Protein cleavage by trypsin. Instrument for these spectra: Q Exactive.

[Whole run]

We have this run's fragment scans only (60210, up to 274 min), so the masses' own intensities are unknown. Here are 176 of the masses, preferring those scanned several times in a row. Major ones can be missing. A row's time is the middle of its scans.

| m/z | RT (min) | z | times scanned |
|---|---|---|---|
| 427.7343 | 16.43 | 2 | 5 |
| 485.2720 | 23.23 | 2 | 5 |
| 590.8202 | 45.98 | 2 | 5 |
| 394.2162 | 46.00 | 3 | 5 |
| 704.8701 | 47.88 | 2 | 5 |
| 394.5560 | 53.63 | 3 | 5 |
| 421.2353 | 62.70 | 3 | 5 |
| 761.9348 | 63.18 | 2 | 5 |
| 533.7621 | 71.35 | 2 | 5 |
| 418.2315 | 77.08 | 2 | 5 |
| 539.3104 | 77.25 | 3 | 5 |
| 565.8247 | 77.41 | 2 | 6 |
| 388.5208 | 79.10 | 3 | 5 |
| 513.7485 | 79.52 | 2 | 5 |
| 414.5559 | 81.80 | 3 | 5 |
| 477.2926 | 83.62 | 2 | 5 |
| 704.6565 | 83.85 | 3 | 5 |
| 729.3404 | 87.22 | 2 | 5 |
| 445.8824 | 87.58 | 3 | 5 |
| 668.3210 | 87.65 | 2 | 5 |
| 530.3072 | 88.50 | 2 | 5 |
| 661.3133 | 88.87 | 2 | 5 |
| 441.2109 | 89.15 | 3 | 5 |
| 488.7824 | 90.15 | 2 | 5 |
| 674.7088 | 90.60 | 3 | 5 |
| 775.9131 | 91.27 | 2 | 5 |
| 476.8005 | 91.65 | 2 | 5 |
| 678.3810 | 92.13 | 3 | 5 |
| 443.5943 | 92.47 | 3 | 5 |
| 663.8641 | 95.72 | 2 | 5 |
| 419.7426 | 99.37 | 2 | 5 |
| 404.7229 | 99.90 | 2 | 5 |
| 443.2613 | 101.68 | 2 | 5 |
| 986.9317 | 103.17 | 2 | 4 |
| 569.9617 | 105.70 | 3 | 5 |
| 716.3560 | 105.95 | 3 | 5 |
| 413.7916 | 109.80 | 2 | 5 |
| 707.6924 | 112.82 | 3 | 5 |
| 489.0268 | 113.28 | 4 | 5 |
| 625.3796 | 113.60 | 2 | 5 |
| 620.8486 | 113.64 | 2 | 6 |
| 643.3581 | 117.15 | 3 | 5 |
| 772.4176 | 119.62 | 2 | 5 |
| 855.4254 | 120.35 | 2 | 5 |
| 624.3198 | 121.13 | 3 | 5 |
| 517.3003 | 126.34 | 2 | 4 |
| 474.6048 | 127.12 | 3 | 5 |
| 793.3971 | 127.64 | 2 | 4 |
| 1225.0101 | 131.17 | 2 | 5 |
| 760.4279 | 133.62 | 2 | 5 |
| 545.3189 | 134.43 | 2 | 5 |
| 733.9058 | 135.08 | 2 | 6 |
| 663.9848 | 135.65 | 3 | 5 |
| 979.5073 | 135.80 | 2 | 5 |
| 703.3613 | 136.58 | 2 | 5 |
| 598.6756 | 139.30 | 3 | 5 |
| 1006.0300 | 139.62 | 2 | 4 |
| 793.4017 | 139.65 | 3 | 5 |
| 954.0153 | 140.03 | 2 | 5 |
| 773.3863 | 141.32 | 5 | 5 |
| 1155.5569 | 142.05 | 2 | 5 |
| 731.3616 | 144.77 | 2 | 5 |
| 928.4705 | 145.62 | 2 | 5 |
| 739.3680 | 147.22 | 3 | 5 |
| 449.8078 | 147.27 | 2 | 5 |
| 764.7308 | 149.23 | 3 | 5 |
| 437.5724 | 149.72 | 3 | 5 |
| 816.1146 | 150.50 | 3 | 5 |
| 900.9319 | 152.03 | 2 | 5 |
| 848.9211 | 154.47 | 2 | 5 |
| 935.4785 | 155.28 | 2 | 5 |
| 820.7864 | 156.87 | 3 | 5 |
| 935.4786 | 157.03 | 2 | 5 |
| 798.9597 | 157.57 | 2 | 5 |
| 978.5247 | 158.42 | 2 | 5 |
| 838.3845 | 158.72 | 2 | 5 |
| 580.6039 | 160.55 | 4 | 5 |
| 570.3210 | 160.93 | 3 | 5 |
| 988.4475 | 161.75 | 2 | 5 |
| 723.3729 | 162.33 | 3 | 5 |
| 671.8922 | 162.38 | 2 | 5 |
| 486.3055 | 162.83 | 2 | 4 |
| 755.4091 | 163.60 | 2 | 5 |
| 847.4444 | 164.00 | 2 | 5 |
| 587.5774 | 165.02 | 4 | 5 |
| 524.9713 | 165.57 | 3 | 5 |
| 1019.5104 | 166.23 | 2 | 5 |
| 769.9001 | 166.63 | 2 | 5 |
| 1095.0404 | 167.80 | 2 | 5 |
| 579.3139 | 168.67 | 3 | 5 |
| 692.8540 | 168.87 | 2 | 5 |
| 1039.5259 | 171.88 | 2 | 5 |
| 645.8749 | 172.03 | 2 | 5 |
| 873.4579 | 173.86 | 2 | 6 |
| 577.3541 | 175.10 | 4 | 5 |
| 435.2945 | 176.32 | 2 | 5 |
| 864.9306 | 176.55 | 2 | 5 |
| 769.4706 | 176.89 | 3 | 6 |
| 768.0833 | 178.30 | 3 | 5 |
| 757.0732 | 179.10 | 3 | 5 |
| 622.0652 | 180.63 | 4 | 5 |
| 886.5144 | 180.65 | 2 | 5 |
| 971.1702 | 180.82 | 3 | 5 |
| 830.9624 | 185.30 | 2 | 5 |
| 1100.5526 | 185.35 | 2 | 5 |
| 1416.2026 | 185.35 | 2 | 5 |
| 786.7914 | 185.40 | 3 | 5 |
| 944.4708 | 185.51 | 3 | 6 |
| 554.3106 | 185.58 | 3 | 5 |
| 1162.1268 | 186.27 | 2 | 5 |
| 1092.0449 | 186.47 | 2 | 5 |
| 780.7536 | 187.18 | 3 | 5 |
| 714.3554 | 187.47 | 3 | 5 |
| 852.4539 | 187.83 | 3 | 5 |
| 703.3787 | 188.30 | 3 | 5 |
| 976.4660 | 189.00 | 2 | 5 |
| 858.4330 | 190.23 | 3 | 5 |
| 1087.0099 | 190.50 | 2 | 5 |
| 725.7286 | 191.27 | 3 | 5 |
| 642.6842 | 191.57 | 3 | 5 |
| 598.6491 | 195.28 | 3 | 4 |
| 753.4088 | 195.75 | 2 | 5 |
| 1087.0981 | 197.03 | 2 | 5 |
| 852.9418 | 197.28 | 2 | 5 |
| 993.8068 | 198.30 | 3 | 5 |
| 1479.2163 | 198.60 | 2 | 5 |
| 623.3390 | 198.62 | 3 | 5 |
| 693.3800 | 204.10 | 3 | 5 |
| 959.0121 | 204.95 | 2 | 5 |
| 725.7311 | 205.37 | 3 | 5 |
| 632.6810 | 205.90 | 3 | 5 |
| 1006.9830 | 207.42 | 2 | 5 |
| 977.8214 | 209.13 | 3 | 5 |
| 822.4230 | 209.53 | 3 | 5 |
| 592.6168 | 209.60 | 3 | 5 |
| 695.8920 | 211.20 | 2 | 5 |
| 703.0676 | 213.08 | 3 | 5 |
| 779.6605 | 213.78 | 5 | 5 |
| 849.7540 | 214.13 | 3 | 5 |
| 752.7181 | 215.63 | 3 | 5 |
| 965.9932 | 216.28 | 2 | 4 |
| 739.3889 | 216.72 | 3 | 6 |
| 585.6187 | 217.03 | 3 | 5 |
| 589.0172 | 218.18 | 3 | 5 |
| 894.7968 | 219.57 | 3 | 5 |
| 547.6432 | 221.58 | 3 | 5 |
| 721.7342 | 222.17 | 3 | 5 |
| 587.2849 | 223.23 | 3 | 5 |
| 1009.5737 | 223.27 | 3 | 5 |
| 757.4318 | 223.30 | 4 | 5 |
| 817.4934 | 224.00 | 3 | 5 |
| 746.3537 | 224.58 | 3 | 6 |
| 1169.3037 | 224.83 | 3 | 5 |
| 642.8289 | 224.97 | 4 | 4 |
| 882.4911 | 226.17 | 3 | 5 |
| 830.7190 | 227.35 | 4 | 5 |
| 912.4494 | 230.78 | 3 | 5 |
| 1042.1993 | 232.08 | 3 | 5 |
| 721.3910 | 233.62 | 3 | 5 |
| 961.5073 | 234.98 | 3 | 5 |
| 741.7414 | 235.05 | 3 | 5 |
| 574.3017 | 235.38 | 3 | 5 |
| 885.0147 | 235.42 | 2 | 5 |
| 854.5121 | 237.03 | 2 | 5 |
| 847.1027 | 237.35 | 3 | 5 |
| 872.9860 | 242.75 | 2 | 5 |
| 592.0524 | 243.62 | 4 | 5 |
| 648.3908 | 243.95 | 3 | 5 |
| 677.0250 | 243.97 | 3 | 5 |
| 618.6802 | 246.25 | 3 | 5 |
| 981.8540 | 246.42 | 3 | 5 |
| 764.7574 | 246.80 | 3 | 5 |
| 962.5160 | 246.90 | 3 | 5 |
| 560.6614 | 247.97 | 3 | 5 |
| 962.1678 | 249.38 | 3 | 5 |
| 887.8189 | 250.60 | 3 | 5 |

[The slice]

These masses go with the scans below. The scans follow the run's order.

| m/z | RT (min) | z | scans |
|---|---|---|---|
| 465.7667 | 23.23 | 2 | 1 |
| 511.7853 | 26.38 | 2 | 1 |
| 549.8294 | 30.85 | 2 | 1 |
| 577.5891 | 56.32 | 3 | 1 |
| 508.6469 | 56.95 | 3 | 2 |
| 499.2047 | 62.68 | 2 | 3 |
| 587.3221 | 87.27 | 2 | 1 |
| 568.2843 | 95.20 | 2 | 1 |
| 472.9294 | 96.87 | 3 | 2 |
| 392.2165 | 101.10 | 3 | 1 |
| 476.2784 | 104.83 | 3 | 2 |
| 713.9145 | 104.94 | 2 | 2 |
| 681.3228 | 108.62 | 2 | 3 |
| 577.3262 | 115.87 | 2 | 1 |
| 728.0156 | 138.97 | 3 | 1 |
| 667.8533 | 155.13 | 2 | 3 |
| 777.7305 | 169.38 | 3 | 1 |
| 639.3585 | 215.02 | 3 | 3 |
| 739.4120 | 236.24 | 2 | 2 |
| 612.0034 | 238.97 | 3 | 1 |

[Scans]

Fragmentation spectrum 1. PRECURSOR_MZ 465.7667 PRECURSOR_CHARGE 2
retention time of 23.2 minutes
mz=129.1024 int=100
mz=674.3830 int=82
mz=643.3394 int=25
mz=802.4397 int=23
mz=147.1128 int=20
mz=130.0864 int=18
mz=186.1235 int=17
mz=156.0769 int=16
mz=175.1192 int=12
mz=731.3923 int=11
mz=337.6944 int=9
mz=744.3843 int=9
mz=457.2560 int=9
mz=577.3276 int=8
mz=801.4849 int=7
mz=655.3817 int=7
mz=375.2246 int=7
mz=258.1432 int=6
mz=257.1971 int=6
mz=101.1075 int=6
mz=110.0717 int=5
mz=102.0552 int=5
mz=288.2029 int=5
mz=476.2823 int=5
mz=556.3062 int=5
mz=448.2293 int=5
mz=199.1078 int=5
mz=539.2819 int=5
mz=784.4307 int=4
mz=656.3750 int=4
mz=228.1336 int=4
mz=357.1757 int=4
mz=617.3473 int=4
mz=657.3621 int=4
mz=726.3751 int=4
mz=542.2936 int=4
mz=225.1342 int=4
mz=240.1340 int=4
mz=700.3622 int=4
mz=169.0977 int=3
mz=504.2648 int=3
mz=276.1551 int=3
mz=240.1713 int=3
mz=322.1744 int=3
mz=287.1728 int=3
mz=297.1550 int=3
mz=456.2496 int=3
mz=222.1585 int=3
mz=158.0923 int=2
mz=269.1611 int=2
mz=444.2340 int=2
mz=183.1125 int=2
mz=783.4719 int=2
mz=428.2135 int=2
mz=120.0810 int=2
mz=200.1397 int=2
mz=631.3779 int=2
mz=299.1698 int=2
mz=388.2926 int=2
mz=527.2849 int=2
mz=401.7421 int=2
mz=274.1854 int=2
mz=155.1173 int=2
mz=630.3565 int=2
Peptide candidates: {"KANLEVEK": "99%"}
Peak annotations:
m/z 101.11: a1
m/z 102.06: immonium E
m/z 129.10: y1-H2O
m/z 130.09: y1-NH3
m/z 147.11: y1
m/z 183.11: b2-NH3
m/z 200.14: b2
m/z 258.14: y2-H2O
m/z 276.16: y2
m/z 297.16: b3-NH3
m/z 299.17: internal ANL
m/z 357.18: internal NLE
m/z 375.22: y3
m/z 428.21: internal ANLE
m/z 457.26: p-NH3++
m/z 504.26: y4
m/z 539.28: b5-NH3
m/z 556.31: b5
m/z 617.35: y5
m/z 655.38: b6
m/z 731.39: y6
m/z 784.43: b7
m/z 802.44: y7

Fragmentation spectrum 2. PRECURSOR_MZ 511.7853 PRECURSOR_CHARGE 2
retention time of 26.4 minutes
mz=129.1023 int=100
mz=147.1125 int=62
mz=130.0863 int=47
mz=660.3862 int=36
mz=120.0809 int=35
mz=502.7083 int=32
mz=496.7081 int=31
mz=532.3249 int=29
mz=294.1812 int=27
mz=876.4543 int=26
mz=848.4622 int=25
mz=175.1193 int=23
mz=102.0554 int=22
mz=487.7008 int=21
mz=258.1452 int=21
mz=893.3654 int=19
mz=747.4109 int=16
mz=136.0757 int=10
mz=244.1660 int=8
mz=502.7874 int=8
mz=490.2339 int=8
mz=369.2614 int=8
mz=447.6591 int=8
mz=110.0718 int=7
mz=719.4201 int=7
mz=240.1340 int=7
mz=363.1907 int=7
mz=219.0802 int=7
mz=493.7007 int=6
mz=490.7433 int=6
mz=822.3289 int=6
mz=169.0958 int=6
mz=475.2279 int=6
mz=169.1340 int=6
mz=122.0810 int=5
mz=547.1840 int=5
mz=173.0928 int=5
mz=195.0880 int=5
Peptide candidates: {"RVLYQSEK": "70%"}
Peak annotations:
m/z 102.06: immonium E
m/z 129.10: y1-H2O
m/z 130.09: y1-NH3
m/z 136.08: immonium Y
m/z 147.11: y1
m/z 258.15: y2-H2O
m/z 363.19: y3
m/z 369.26: b3
m/z 502.79: p-H2O++
m/z 532.32: b4
m/z 660.39: b5
m/z 719.42: a6
m/z 747.41: b6
m/z 848.46: y7-H2O
m/z 876.45: b7

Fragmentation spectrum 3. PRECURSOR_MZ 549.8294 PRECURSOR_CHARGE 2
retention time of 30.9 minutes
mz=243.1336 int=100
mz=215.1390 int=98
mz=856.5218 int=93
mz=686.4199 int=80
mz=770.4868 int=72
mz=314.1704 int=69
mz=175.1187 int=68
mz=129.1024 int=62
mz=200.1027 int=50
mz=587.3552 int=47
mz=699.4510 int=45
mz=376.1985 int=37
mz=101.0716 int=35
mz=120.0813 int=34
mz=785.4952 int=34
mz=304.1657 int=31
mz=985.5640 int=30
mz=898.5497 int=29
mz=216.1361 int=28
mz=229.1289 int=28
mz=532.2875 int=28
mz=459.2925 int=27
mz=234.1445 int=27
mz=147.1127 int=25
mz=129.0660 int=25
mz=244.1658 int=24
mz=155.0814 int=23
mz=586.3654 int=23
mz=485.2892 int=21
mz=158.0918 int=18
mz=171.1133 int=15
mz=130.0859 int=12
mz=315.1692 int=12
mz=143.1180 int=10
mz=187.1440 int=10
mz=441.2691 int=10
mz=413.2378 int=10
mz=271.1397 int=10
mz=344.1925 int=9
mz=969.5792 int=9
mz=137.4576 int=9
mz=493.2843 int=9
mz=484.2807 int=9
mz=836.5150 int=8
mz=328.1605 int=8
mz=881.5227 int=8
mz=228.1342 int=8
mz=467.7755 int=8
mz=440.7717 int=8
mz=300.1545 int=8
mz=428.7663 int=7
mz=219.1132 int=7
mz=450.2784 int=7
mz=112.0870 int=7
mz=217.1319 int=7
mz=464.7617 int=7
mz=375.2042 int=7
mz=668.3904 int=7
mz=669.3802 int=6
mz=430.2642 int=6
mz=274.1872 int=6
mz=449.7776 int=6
Peptide candidates: {"IEAVVQSKPK": "98%"}
Peak annotations:
m/z 101.07: immonium Q
m/z 129.10: y1-H2O
m/z 130.09: y1-NH3
m/z 143.12: internal AV-CO
m/z 147.11: y1
m/z 171.11: internal AV
m/z 215.14: a2
m/z 216.14: internal SK
m/z 228.13: internal VQ
m/z 243.13: b2
m/z 244.17: y2
m/z 300.15: internal EAV
m/z 314.17: b3
m/z 344.19: internal QSK
m/z 413.24: b4
m/z 428.77: y8++
m/z 459.29: y4
m/z 467.78: b9-H2O++
m/z 484.28: y9-H2O++
m/z 493.28: y9++
m/z 587.36: y5
m/z 686.42: y6
m/z 785.50: y7
m/z 856.52: y8
m/z 985.56: y9

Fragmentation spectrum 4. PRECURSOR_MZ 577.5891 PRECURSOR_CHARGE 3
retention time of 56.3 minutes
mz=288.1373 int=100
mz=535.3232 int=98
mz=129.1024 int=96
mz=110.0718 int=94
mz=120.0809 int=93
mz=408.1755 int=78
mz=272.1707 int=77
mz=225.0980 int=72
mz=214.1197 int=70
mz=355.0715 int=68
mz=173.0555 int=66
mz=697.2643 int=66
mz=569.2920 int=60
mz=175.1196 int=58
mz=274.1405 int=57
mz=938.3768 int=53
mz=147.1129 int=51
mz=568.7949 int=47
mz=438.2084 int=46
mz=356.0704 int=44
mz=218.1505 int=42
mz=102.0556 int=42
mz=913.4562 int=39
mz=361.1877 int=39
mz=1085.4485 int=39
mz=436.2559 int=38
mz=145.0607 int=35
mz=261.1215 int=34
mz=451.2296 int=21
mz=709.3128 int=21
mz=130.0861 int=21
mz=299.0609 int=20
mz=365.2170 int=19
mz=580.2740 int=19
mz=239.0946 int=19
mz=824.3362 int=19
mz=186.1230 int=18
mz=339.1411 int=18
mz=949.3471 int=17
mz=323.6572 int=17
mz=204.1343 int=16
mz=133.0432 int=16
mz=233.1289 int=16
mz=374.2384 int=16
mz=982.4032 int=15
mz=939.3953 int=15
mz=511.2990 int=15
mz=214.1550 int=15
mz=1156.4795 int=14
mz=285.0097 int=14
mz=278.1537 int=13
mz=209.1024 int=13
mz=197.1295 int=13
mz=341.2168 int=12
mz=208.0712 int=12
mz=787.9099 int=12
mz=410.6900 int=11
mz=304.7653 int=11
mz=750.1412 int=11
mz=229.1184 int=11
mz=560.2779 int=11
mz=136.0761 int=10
Peptide candidates: {"SHNVHAFNDEEFER": "99%"}
Peak annotations:
m/z 102.06: immonium E
m/z 110.07: immonium H
m/z 120.08: immonium F
m/z 175.12: y1
m/z 225.10: b2
m/z 288.14: b5++
m/z 323.66: b6++
m/z 339.14: b3
m/z 438.21: b4
m/z 451.23: y3
m/z 580.27: y4
m/z 709.31: y5
m/z 824.34: y6
m/z 938.38: y7
m/z 1085.45: y8
m/z 1156.48: y9

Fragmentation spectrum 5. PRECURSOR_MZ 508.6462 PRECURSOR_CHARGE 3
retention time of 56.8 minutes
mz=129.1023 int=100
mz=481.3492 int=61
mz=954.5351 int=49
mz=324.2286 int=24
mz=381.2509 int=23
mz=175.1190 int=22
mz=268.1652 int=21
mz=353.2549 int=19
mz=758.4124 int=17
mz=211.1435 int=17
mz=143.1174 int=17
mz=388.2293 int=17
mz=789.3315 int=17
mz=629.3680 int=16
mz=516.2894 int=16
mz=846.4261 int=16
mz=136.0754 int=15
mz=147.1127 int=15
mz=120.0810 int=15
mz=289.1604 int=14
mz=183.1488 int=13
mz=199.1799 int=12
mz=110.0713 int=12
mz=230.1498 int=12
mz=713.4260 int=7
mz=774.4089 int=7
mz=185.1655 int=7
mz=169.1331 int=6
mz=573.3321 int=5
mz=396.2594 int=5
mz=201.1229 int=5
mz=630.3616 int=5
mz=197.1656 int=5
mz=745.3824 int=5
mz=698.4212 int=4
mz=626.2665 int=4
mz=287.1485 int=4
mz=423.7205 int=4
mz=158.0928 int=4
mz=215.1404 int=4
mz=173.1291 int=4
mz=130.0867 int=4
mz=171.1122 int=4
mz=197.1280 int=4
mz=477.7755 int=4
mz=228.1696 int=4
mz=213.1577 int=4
Peptide candidates: {"KVLTKPVEIQVGGR": "99%"}
Peak annotations:
m/z 158.09: y1-NH3
m/z 175.12: y1
m/z 211.14: b2-NH3
m/z 228.17: b2
m/z 289.16: y3
m/z 324.23: b3-NH3
m/z 388.23: y4
m/z 477.78: y9++
m/z 516.29: y5
m/z 629.37: y6
m/z 698.42: y13++
m/z 758.41: y7
m/z 954.54: y9

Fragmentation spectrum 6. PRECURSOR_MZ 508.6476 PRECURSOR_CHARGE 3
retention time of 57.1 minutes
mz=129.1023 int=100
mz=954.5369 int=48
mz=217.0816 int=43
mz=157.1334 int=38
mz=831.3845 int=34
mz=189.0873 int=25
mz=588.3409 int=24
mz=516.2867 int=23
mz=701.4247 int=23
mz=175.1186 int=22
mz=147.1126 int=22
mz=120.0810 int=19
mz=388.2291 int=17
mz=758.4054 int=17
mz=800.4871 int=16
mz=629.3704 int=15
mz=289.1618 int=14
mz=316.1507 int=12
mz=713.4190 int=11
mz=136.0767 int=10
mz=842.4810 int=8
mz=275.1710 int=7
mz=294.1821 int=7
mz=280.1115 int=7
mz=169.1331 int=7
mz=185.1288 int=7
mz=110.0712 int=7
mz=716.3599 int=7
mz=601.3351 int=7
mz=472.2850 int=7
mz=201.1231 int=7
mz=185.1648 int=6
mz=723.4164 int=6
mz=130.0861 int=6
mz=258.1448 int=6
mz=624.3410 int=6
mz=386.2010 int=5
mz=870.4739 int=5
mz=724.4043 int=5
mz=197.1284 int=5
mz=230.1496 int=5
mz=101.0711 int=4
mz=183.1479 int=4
Same precursor as scan 5 and at about the same time. Recurring here: that scan's y1, y3, y4, y5, y6 and y9.
Peptide candidates: {"KVLTKPVEIQVGGR": "99%"}
Peak annotations:
m/z 101.07: immonium Q
m/z 175.12: y1
m/z 289.16: y3
m/z 388.23: y4
m/z 516.29: y5
m/z 629.37: y6
m/z 954.54: y9

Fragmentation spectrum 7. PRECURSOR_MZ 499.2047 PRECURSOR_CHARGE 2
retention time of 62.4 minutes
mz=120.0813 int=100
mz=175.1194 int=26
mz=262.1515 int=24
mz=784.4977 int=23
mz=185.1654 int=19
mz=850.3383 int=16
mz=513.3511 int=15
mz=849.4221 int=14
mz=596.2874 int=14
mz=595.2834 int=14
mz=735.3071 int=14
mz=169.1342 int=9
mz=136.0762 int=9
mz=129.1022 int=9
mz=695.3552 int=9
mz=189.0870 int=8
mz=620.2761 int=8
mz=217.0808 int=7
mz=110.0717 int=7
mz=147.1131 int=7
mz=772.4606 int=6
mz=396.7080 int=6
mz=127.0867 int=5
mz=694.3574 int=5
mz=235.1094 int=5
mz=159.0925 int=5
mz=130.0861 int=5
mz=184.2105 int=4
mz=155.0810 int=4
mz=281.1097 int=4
Peptide candidates: {"FDDDWGSR": "99%"}
Peak annotations:
m/z 120.08: immonium F
m/z 159.09: immonium W
m/z 175.12: y1
m/z 235.11: a2
m/z 262.15: y2
m/z 620.28: y5
m/z 735.31: y6
m/z 850.34: y7

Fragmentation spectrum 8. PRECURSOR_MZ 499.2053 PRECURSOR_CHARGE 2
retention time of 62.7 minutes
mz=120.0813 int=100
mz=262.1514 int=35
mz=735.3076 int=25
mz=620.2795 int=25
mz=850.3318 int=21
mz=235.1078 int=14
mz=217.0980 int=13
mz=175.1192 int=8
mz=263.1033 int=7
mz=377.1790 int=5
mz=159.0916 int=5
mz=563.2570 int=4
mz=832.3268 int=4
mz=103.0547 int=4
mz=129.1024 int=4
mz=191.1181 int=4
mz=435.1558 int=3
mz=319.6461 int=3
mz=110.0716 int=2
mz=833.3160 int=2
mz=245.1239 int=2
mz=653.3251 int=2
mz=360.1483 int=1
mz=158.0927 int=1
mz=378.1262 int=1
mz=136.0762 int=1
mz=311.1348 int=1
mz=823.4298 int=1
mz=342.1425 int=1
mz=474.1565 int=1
Same precursor as scan 7 and at about the same time. The peaks in common include scan 7's y1, y2, y5, y6 and y7.
Peptide candidates: {"FDDDWGSR": "99%"}
Peak annotations:
m/z 120.08: immonium F
m/z 158.09: y1-NH3
m/z 159.09: immonium W
m/z 175.12: y1
m/z 235.11: a2
m/z 245.12: y2-NH3
m/z 262.15: y2
m/z 263.10: b2
m/z 378.13: b3
m/z 620.28: y5
m/z 735.31: y6
m/z 832.33: y7-H2O
m/z 850.33: y7

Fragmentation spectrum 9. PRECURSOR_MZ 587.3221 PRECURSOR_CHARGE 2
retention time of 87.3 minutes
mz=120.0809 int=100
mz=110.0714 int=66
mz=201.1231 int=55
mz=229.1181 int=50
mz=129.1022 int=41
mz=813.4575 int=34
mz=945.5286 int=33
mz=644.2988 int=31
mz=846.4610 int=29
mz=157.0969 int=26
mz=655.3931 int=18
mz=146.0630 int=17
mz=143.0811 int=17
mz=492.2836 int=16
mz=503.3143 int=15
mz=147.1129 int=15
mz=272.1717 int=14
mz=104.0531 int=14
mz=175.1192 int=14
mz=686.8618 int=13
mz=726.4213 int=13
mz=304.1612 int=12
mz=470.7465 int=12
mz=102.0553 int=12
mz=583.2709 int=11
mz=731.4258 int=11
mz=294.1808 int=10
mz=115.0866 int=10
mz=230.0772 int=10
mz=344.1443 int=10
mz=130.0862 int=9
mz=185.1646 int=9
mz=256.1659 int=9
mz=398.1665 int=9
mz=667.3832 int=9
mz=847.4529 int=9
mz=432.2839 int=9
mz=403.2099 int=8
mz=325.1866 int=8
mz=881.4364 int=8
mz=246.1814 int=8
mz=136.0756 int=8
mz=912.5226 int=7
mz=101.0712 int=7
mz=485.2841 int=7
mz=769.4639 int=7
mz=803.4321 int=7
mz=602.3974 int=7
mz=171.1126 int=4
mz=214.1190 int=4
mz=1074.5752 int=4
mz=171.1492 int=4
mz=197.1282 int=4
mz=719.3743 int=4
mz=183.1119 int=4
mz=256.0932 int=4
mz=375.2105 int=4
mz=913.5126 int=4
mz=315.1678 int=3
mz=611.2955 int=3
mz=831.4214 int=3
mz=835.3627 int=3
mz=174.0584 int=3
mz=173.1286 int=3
Peptide candidates: {"VEVDEVASVVK": "99%"}
Peak annotations:
m/z 102.06: immonium E
m/z 129.10: y1-H2O
m/z 130.09: y1-NH3
m/z 147.11: y1
m/z 201.12: a2
m/z 229.12: b2
m/z 246.18: y2
m/z 344.14: internal EVD
m/z 432.28: y4
m/z 503.31: y5
m/z 602.40: y6
m/z 731.43: y7
m/z 846.46: y8
m/z 945.53: y9
m/z 1074.58: y10

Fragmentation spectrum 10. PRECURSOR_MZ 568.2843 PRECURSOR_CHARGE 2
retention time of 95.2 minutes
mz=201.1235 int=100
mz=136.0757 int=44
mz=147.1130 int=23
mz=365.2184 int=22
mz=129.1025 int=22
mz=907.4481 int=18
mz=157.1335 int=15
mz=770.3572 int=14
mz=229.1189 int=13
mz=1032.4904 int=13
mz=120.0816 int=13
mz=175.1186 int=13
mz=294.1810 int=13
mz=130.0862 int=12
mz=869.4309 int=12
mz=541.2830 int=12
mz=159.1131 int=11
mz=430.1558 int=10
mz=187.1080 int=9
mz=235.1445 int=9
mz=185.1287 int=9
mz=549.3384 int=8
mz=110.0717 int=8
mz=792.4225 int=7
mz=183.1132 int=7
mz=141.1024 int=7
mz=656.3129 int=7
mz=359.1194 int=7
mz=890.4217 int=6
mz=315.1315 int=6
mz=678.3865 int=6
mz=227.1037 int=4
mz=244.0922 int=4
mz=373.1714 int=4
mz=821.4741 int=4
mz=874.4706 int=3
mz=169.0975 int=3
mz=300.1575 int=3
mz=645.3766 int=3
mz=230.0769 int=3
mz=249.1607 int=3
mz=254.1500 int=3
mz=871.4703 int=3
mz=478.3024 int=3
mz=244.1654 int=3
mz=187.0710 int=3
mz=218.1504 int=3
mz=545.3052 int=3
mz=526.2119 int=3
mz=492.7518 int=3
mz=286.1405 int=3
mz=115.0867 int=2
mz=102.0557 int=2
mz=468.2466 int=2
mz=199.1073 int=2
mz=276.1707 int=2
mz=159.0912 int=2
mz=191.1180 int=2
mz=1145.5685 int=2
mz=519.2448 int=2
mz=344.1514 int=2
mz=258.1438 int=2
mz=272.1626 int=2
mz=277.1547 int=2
Peptide candidates: {"DLDNEALAFK": "99%"}
Peak annotations:
m/z 102.06: immonium E
m/z 120.08: immonium F
m/z 129.10: y1-H2O
m/z 130.09: y1-NH3
m/z 147.11: y1
m/z 157.13: internal AL-CO
m/z 185.13: internal AL
m/z 201.12: a2
m/z 229.12: b2
m/z 230.08: internal DN
m/z 244.09: internal NE
m/z 276.17: y2-H2O
m/z 277.15: y2-NH3
m/z 294.18: y2
m/z 315.13: internal NEA
m/z 344.15: b3
m/z 359.12: internal DNE
m/z 365.22: y3
m/z 430.16: internal DNEA
m/z 478.30: y4
m/z 549.34: y5
m/z 678.39: y6
m/z 792.42: y7
m/z 890.42: y8-NH3
m/z 907.45: y8

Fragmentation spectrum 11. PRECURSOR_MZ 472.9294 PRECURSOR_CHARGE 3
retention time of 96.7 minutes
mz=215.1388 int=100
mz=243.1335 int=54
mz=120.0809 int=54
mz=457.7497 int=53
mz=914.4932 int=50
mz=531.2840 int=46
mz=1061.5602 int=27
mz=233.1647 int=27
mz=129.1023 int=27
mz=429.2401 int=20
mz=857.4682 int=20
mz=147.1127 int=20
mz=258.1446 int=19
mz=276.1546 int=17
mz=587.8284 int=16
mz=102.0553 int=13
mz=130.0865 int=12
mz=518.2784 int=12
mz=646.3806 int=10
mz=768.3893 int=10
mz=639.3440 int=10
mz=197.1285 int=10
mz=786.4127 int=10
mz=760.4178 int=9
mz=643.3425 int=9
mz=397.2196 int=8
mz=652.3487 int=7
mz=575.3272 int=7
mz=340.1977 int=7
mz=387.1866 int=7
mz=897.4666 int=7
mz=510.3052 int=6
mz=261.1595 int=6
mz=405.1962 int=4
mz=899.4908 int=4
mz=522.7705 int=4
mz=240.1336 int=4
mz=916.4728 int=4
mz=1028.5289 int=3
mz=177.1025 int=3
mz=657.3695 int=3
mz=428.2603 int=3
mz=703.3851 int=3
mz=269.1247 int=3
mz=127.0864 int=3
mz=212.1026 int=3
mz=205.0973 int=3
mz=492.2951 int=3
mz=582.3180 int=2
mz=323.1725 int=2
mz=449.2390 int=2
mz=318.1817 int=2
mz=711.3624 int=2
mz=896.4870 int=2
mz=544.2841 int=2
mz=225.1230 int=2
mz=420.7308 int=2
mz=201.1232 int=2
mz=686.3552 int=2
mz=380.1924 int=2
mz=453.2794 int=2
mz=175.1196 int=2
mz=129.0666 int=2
Peptide candidates: {"LEIFGPNKLEEK": "99%"}
Peak annotations:
m/z 102.06: immonium E
m/z 120.08: immonium F
m/z 129.10: y1-H2O
m/z 130.09: y1-NH3
m/z 147.11: y1
m/z 177.10: internal FG-CO
m/z 205.10: internal FG
m/z 212.10: internal PN
m/z 215.14: a2
m/z 225.12: b2-H2O
m/z 233.16: internal IF-CO
m/z 243.13: b2
m/z 258.14: y2-H2O
m/z 261.16: internal IF
m/z 269.12: internal GPN
m/z 276.15: y2
m/z 318.18: internal IFG
m/z 340.20: internal PNK
m/z 387.19: y3-H2O
m/z 397.22: internal GPNK
m/z 405.20: y3
m/z 420.73: y7-NH3++
m/z 429.24: y7++
m/z 449.24: y8-NH3++
m/z 453.28: internal PNKL
m/z 457.75: y8++
m/z 518.28: y4
m/z 522.77: y9-NH3++
m/z 531.28: y9++
m/z 587.83: y10++
m/z 639.34: b6-H2O
m/z 643.34: y11-H2O++
m/z 646.38: y5
m/z 652.35: y11++
m/z 657.37: b6
m/z 711.36: internal PNKLEE
m/z 760.42: y6
m/z 857.47: y7
m/z 896.49: y8-H2O
m/z 897.47: y8-NH3
m/z 899.49: b8
m/z 914.49: y8
m/z 1061.56: y9

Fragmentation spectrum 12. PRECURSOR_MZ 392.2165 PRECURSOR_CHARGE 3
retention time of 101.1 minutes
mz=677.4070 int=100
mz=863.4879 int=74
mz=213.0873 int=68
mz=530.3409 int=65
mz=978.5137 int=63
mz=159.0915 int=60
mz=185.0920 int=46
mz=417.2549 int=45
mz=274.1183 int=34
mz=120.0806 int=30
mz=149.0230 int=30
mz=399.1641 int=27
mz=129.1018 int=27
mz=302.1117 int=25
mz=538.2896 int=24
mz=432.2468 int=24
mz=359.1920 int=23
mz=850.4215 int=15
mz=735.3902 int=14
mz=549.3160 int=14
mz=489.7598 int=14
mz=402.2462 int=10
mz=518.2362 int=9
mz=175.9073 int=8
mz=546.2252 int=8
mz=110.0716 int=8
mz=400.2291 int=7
Peptide candidates: {"VPDWFLNRK": "99%"}
Peak annotations:
m/z 120.08: immonium F
m/z 129.10: y1-H2O
m/z 159.09: immonium W
m/z 185.09: internal PD-CO
m/z 213.09: internal PD
m/z 274.12: internal DW-CO
m/z 302.11: internal DW
m/z 359.19: y8+++
m/z 399.16: internal PDW
m/z 400.23: y3-NH3
m/z 417.25: y3
m/z 432.25: y6++
m/z 489.76: y7++
m/z 530.34: y4
m/z 538.29: y8++
m/z 677.41: y5
m/z 863.49: y6
m/z 978.51: y7

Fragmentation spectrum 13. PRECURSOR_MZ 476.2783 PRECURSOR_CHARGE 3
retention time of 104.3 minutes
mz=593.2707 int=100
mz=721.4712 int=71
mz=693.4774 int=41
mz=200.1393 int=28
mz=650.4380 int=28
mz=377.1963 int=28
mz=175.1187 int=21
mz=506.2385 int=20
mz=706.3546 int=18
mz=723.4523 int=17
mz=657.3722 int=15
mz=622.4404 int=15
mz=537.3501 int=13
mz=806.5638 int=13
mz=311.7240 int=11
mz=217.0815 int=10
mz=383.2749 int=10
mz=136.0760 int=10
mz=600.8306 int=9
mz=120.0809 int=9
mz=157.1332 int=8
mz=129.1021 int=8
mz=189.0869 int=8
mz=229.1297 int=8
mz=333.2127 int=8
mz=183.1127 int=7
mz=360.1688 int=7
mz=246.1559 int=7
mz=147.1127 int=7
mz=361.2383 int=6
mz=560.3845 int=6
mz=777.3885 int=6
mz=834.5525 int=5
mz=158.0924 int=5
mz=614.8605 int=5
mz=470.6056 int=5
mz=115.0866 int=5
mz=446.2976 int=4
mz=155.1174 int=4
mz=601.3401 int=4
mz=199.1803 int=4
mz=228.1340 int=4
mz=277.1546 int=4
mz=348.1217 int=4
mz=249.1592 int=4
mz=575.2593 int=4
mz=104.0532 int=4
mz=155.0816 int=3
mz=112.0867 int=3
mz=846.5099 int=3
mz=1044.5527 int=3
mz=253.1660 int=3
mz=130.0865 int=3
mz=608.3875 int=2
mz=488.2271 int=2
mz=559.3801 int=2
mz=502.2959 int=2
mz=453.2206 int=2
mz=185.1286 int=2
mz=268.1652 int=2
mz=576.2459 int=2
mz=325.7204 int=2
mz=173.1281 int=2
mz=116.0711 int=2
Peptide candidates: {"ILRPGLAISEMAR": "99%"}
Peak annotations:
m/z 104.05: immonium M
m/z 112.09: immonium R-NH3
m/z 155.08: internal PG
m/z 157.13: internal LA-CO
m/z 158.09: y1-NH3
m/z 175.12: y1
m/z 185.13: internal LA
m/z 189.09: internal SE-CO
m/z 199.18: a2
m/z 217.08: internal SE
m/z 229.13: y2-NH3
m/z 246.16: y2
m/z 268.17: internal PGL
m/z 325.72: b6++
m/z 348.12: internal SEM
m/z 360.17: y3-NH3
m/z 361.24: b7++
m/z 377.20: y3
m/z 383.27: b3
m/z 470.61: p-NH3+++
m/z 488.23: y4-H2O
m/z 506.24: y4
m/z 537.35: b5
m/z 575.26: y5-H2O
m/z 576.25: y5-NH3
m/z 593.27: y5
m/z 600.83: y11++
m/z 622.44: a6
m/z 650.44: b6
m/z 657.37: y12++
m/z 693.48: a7
m/z 706.35: y6
m/z 721.47: b7
m/z 777.39: y7
m/z 806.56: a8
m/z 834.55: b8
m/z 1044.55: y10

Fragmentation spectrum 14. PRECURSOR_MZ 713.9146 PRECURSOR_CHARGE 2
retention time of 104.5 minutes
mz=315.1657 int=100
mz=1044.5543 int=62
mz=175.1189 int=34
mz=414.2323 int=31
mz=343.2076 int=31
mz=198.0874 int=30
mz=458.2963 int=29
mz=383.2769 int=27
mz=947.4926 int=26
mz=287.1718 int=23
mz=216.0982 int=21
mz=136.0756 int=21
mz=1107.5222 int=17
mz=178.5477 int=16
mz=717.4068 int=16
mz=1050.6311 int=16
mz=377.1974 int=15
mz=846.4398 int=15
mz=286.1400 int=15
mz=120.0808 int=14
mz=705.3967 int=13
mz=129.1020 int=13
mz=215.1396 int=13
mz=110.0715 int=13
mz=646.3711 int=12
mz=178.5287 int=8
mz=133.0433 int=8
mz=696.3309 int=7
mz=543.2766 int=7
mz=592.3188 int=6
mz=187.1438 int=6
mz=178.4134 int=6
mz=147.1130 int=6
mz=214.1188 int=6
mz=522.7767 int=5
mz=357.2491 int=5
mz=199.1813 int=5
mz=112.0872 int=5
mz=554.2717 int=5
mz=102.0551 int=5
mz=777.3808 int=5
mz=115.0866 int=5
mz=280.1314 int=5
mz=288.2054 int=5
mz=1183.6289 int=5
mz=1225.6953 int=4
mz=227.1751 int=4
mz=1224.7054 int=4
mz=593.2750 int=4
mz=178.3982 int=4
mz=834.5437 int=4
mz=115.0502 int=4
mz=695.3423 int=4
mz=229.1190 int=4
Same neutral mass as scan 13, in a different charge state and at about the same time. The peaks in common include that scan's b3, b8, y1, y3, y5, y7 and y10.
Peptide candidates: {"ILRPGLAISEMAR": "99%"}
Peak annotations:
m/z 102.06: immonium E
m/z 112.09: immonium R-NH3
m/z 175.12: y1
m/z 199.18: a2
m/z 227.18: b2
m/z 377.20: y3
m/z 383.28: b3
m/z 522.78: y10++
m/z 592.32: y11-NH3++
m/z 593.28: y5
m/z 705.40: p-NH3++
m/z 777.38: y7
m/z 834.54: b8
m/z 947.49: y9
m/z 1044.55: y10
m/z 1050.63: b10
m/z 1183.63: y11-NH3

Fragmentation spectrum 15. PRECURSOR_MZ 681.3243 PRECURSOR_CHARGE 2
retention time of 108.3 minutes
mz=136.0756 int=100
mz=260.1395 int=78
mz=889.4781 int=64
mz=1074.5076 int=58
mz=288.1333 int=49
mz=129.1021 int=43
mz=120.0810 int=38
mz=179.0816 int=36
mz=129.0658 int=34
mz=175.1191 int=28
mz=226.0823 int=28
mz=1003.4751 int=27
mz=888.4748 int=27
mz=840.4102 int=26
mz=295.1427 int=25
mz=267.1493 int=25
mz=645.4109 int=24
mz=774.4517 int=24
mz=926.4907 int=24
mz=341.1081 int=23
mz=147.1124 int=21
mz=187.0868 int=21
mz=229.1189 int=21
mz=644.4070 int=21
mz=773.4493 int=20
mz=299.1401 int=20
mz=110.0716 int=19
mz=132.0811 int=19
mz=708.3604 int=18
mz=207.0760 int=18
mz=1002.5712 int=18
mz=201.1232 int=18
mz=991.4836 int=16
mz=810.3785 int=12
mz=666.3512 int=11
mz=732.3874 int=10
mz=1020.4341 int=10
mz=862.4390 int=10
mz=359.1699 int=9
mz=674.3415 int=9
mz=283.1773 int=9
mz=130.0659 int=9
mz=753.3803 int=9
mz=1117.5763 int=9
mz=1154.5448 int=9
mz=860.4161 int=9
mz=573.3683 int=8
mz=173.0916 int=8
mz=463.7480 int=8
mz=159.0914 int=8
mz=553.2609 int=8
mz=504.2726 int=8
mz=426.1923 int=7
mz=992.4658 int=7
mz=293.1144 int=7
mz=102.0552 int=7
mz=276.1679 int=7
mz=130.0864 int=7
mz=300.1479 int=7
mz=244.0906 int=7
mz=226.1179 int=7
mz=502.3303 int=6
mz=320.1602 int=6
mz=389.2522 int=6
Peptide candidates: {"TWAYSSLDQYK": "99%"}
Peak annotations:
m/z 129.10: y1-H2O
m/z 130.09: y1-NH3
m/z 136.08: immonium Y
m/z 147.11: y1
m/z 159.09: immonium W
m/z 260.14: a2
m/z 288.13: b2
m/z 359.17: b3
m/z 553.26: y4
m/z 666.35: y5
m/z 753.38: y6
m/z 840.41: y7
m/z 1003.48: y8
m/z 1074.51: y9

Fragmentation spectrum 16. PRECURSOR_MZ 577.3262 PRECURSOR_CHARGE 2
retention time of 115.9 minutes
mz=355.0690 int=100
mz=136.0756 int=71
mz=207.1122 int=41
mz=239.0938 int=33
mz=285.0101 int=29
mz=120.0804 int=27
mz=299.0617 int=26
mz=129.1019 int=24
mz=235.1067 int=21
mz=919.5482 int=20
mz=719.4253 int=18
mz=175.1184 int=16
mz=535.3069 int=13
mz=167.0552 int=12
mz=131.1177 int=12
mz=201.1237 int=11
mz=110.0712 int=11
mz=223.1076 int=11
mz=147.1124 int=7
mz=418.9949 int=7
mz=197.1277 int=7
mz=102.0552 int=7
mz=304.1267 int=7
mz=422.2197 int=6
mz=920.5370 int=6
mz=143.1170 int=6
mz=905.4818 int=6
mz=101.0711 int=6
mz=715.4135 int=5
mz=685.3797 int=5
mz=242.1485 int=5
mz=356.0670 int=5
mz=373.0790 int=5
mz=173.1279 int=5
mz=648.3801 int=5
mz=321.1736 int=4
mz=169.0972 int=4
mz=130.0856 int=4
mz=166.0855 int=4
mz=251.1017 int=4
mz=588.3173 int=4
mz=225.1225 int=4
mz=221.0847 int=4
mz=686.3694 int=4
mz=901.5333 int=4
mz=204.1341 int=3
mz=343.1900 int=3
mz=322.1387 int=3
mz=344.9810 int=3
Peptide candidates: {"AYSLALLTSSK": "99%"}
Peak annotations:
m/z 129.10: y1-H2O
m/z 130.09: y1-NH3
m/z 136.08: immonium Y
m/z 147.11: y1
m/z 207.11: a2
m/z 235.11: b2
m/z 304.13: b3-H2O
m/z 321.17: y3
m/z 322.14: b3
m/z 422.22: y4
m/z 535.31: y5
m/z 719.43: y7
m/z 901.53: y9-H2O
m/z 919.55: y9

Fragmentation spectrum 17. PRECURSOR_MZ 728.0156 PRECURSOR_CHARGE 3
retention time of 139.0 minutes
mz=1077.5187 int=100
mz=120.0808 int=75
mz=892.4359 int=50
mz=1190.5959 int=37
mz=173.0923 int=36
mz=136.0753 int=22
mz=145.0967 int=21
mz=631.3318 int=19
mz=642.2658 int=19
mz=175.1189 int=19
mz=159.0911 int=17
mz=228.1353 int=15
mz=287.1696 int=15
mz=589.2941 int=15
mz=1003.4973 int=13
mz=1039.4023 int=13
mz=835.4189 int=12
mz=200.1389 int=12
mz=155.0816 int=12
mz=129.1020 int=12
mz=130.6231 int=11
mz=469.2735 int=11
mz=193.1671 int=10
Peptide candidates: {"ATDGFSDANLLGQGGFGYVHR": "90%"}
Peak annotations:
m/z 120.08: immonium F
m/z 136.08: immonium Y
m/z 145.10: a2
m/z 155.08: b2-H2O
m/z 173.09: b2
m/z 175.12: y1
m/z 200.14: internal NL-CO
m/z 228.14: internal NL
m/z 631.33: y5
m/z 835.42: y7
m/z 892.44: y8
m/z 1077.52: y10
m/z 1190.60: y11

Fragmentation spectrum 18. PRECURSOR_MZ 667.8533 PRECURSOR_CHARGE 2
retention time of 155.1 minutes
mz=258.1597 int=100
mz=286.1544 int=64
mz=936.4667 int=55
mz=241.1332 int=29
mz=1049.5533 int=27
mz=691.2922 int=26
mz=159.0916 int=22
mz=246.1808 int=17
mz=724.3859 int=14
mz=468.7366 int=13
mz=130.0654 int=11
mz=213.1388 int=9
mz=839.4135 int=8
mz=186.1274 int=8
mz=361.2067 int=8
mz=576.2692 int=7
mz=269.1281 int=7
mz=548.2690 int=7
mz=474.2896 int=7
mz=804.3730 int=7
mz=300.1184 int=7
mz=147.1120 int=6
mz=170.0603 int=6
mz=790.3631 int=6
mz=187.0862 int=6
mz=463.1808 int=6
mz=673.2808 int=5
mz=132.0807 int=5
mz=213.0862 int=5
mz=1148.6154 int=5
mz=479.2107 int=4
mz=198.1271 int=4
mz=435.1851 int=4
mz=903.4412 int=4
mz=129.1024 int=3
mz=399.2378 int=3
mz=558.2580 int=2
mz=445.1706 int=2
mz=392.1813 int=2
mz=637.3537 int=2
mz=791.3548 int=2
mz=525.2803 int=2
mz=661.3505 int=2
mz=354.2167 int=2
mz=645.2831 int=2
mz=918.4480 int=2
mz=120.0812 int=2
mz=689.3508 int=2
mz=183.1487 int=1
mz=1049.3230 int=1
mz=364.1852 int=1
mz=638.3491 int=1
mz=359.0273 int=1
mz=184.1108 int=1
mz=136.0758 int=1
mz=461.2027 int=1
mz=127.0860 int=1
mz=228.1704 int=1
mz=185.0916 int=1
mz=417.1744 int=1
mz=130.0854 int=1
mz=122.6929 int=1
Peptide candidates: {"WVLPDSYLDVK": "95%", "WVLPDSYIDVK": "5%"}
The I/L forms fit the peaks equally well.
Peak annotations for the first candidate:
m/z 129.10: y1-H2O
m/z 130.09: y1-NH3
m/z 136.08: immonium Y
m/z 147.11: y1
m/z 159.09: immonium W
m/z 185.09: internal PD-CO
m/z 213.09: internal PD
m/z 228.17: y2-H2O
m/z 246.18: y2
m/z 258.16: a2
m/z 286.15: b2
m/z 300.12: internal PDS
m/z 361.21: y3
m/z 364.19: internal SYL
m/z 392.18: internal YLD
m/z 399.24: b3
m/z 463.18: internal PDSY
m/z 468.74: y8++
m/z 474.29: y4
m/z 479.21: internal DSYL
m/z 525.28: y9++
m/z 576.27: internal PDSYL
m/z 637.35: y5
m/z 691.29: internal PDSYLD
m/z 724.39: y6
m/z 839.41: y7
m/z 918.45: y8-H2O
m/z 936.47: y8
m/z 1049.55: y9
m/z 1148.62: y10

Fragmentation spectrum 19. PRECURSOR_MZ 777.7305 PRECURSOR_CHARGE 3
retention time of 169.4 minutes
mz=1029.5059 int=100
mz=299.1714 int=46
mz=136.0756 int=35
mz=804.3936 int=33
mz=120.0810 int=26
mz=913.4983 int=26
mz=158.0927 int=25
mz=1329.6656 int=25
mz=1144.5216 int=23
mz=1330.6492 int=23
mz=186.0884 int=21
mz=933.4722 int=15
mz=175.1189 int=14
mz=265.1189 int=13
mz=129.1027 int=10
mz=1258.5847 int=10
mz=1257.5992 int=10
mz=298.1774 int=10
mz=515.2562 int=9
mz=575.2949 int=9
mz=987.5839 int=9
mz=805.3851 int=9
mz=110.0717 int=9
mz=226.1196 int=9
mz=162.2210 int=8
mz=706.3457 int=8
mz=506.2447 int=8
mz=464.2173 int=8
Peptide candidates: {"NAIAPLSMYLLDPQTQSQQGR": "90%"}
Peak annotations:
m/z 136.08: immonium Y
m/z 158.09: a2
m/z 175.12: y1
m/z 186.09: b2
m/z 226.12: internal PQ
m/z 298.18: internal PLS
m/z 299.17: b3
m/z 515.26: y9++
m/z 575.29: y5
m/z 804.39: y7
m/z 1029.51: y9
m/z 1144.52: y10

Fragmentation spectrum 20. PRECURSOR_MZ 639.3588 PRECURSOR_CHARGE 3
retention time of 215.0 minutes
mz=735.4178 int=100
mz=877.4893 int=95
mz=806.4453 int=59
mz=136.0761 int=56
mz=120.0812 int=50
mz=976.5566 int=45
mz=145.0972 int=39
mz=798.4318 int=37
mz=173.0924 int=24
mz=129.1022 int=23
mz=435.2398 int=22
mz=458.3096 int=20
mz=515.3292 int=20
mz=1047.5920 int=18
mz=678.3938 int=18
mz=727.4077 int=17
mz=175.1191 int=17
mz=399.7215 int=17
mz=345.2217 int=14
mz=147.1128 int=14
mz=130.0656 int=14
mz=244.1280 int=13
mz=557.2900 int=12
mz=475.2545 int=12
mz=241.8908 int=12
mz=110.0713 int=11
Peptide candidates: {"TAAELAVAAAAVAAGYGIGLR": "99%"}
Peak annotations:
m/z 136.08: immonium Y
m/z 145.10: a2
m/z 173.09: b2
m/z 175.12: y1
m/z 244.13: b3
m/z 345.22: y3
m/z 458.31: y4
m/z 515.33: y5
m/z 557.29: b6
m/z 678.39: y6
m/z 727.41: b8
m/z 735.42: y7
m/z 798.43: b9
m/z 806.45: y8
m/z 877.49: y9
m/z 976.56: y10
m/z 1047.59: y11

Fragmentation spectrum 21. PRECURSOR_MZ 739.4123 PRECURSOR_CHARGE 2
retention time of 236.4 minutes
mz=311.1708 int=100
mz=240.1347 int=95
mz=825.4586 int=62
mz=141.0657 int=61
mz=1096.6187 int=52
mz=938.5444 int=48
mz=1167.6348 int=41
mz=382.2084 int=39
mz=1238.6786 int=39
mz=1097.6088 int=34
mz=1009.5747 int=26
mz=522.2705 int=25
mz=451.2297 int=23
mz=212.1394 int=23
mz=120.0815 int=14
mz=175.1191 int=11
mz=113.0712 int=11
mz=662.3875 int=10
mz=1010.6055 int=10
Peptide candidates: {"[Carbamyl]-PVAASAIYFLNLR": "90%"}
Peak annotations:
m/z 113.07: a1
m/z 120.08: immonium F
m/z 141.07: b1
m/z 175.12: y1
m/z 212.14: a2
m/z 240.13: b2
m/z 311.17: b3
m/z 382.21: b4
m/z 451.23: b5-H2O
m/z 522.27: b6-H2O
m/z 662.39: y5
m/z 825.46: y6
m/z 938.54: y7
m/z 1009.57: y8
m/z 1096.62: y9
m/z 1167.63: y10
m/z 1238.68: y11

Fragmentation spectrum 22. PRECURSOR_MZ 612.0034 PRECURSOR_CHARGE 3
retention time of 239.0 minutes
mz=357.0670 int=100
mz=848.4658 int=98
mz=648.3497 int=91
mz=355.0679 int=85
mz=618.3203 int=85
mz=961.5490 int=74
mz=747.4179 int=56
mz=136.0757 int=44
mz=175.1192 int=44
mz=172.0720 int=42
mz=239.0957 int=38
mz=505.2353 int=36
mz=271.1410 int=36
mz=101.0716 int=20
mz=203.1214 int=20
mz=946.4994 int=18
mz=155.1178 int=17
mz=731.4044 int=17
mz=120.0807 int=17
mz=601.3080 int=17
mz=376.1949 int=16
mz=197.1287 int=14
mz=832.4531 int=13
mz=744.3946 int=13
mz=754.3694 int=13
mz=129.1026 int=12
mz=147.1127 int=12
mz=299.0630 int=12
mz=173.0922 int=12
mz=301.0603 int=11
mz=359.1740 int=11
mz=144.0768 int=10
Peptide candidates: {"VMQLFGLVNTLLENSR": "98%"}
Peak annotations:
m/z 101.07: immonium Q
m/z 120.08: immonium F
m/z 175.12: y1
m/z 203.12: a2
m/z 359.17: b3
m/z 376.19: y3
m/z 505.24: y4
m/z 618.32: y5
m/z 731.40: y6
m/z 832.45: y7
m/z 946.50: y8

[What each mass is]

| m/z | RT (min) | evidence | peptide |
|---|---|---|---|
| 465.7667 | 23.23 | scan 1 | KANLEVEK |
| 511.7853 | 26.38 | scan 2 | RVLYQSEK (uncertain) |
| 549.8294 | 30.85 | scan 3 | IEAVVQSKPK |
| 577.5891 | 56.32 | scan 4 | SHNVHAFNDEEFER |
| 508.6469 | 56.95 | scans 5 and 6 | KVLTKPVEIQVGGR |
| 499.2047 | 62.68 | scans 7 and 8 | FDDDWGSR |
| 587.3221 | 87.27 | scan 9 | VEVDEVASVVK |
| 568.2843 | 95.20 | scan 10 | DLDNEALAFK |
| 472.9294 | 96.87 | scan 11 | LEIFGPNKLEEK |
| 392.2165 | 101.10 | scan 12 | VPDWFLNRK |
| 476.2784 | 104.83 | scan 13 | ILRPGLAISEMAR |
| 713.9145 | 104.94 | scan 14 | ILRPGLAISEMAR |
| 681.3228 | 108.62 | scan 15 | TWAYSSLDQYK |
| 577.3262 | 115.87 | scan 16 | AYSLALLTSSK |
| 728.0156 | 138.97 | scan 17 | ATDGFSDANLLGQGGFGYVHR |
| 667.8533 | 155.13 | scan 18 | WVLPDSYLDVK |
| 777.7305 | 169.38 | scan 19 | NAIAPLSMYLLDPQTQSQQGR |
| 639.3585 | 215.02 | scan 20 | TAAELAVAAAAVAAGYGIGLR |
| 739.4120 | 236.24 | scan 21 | [Carbamyl]-PVAASAIYFLNLR |
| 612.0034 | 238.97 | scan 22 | VMQLFGLVNTLLENSR |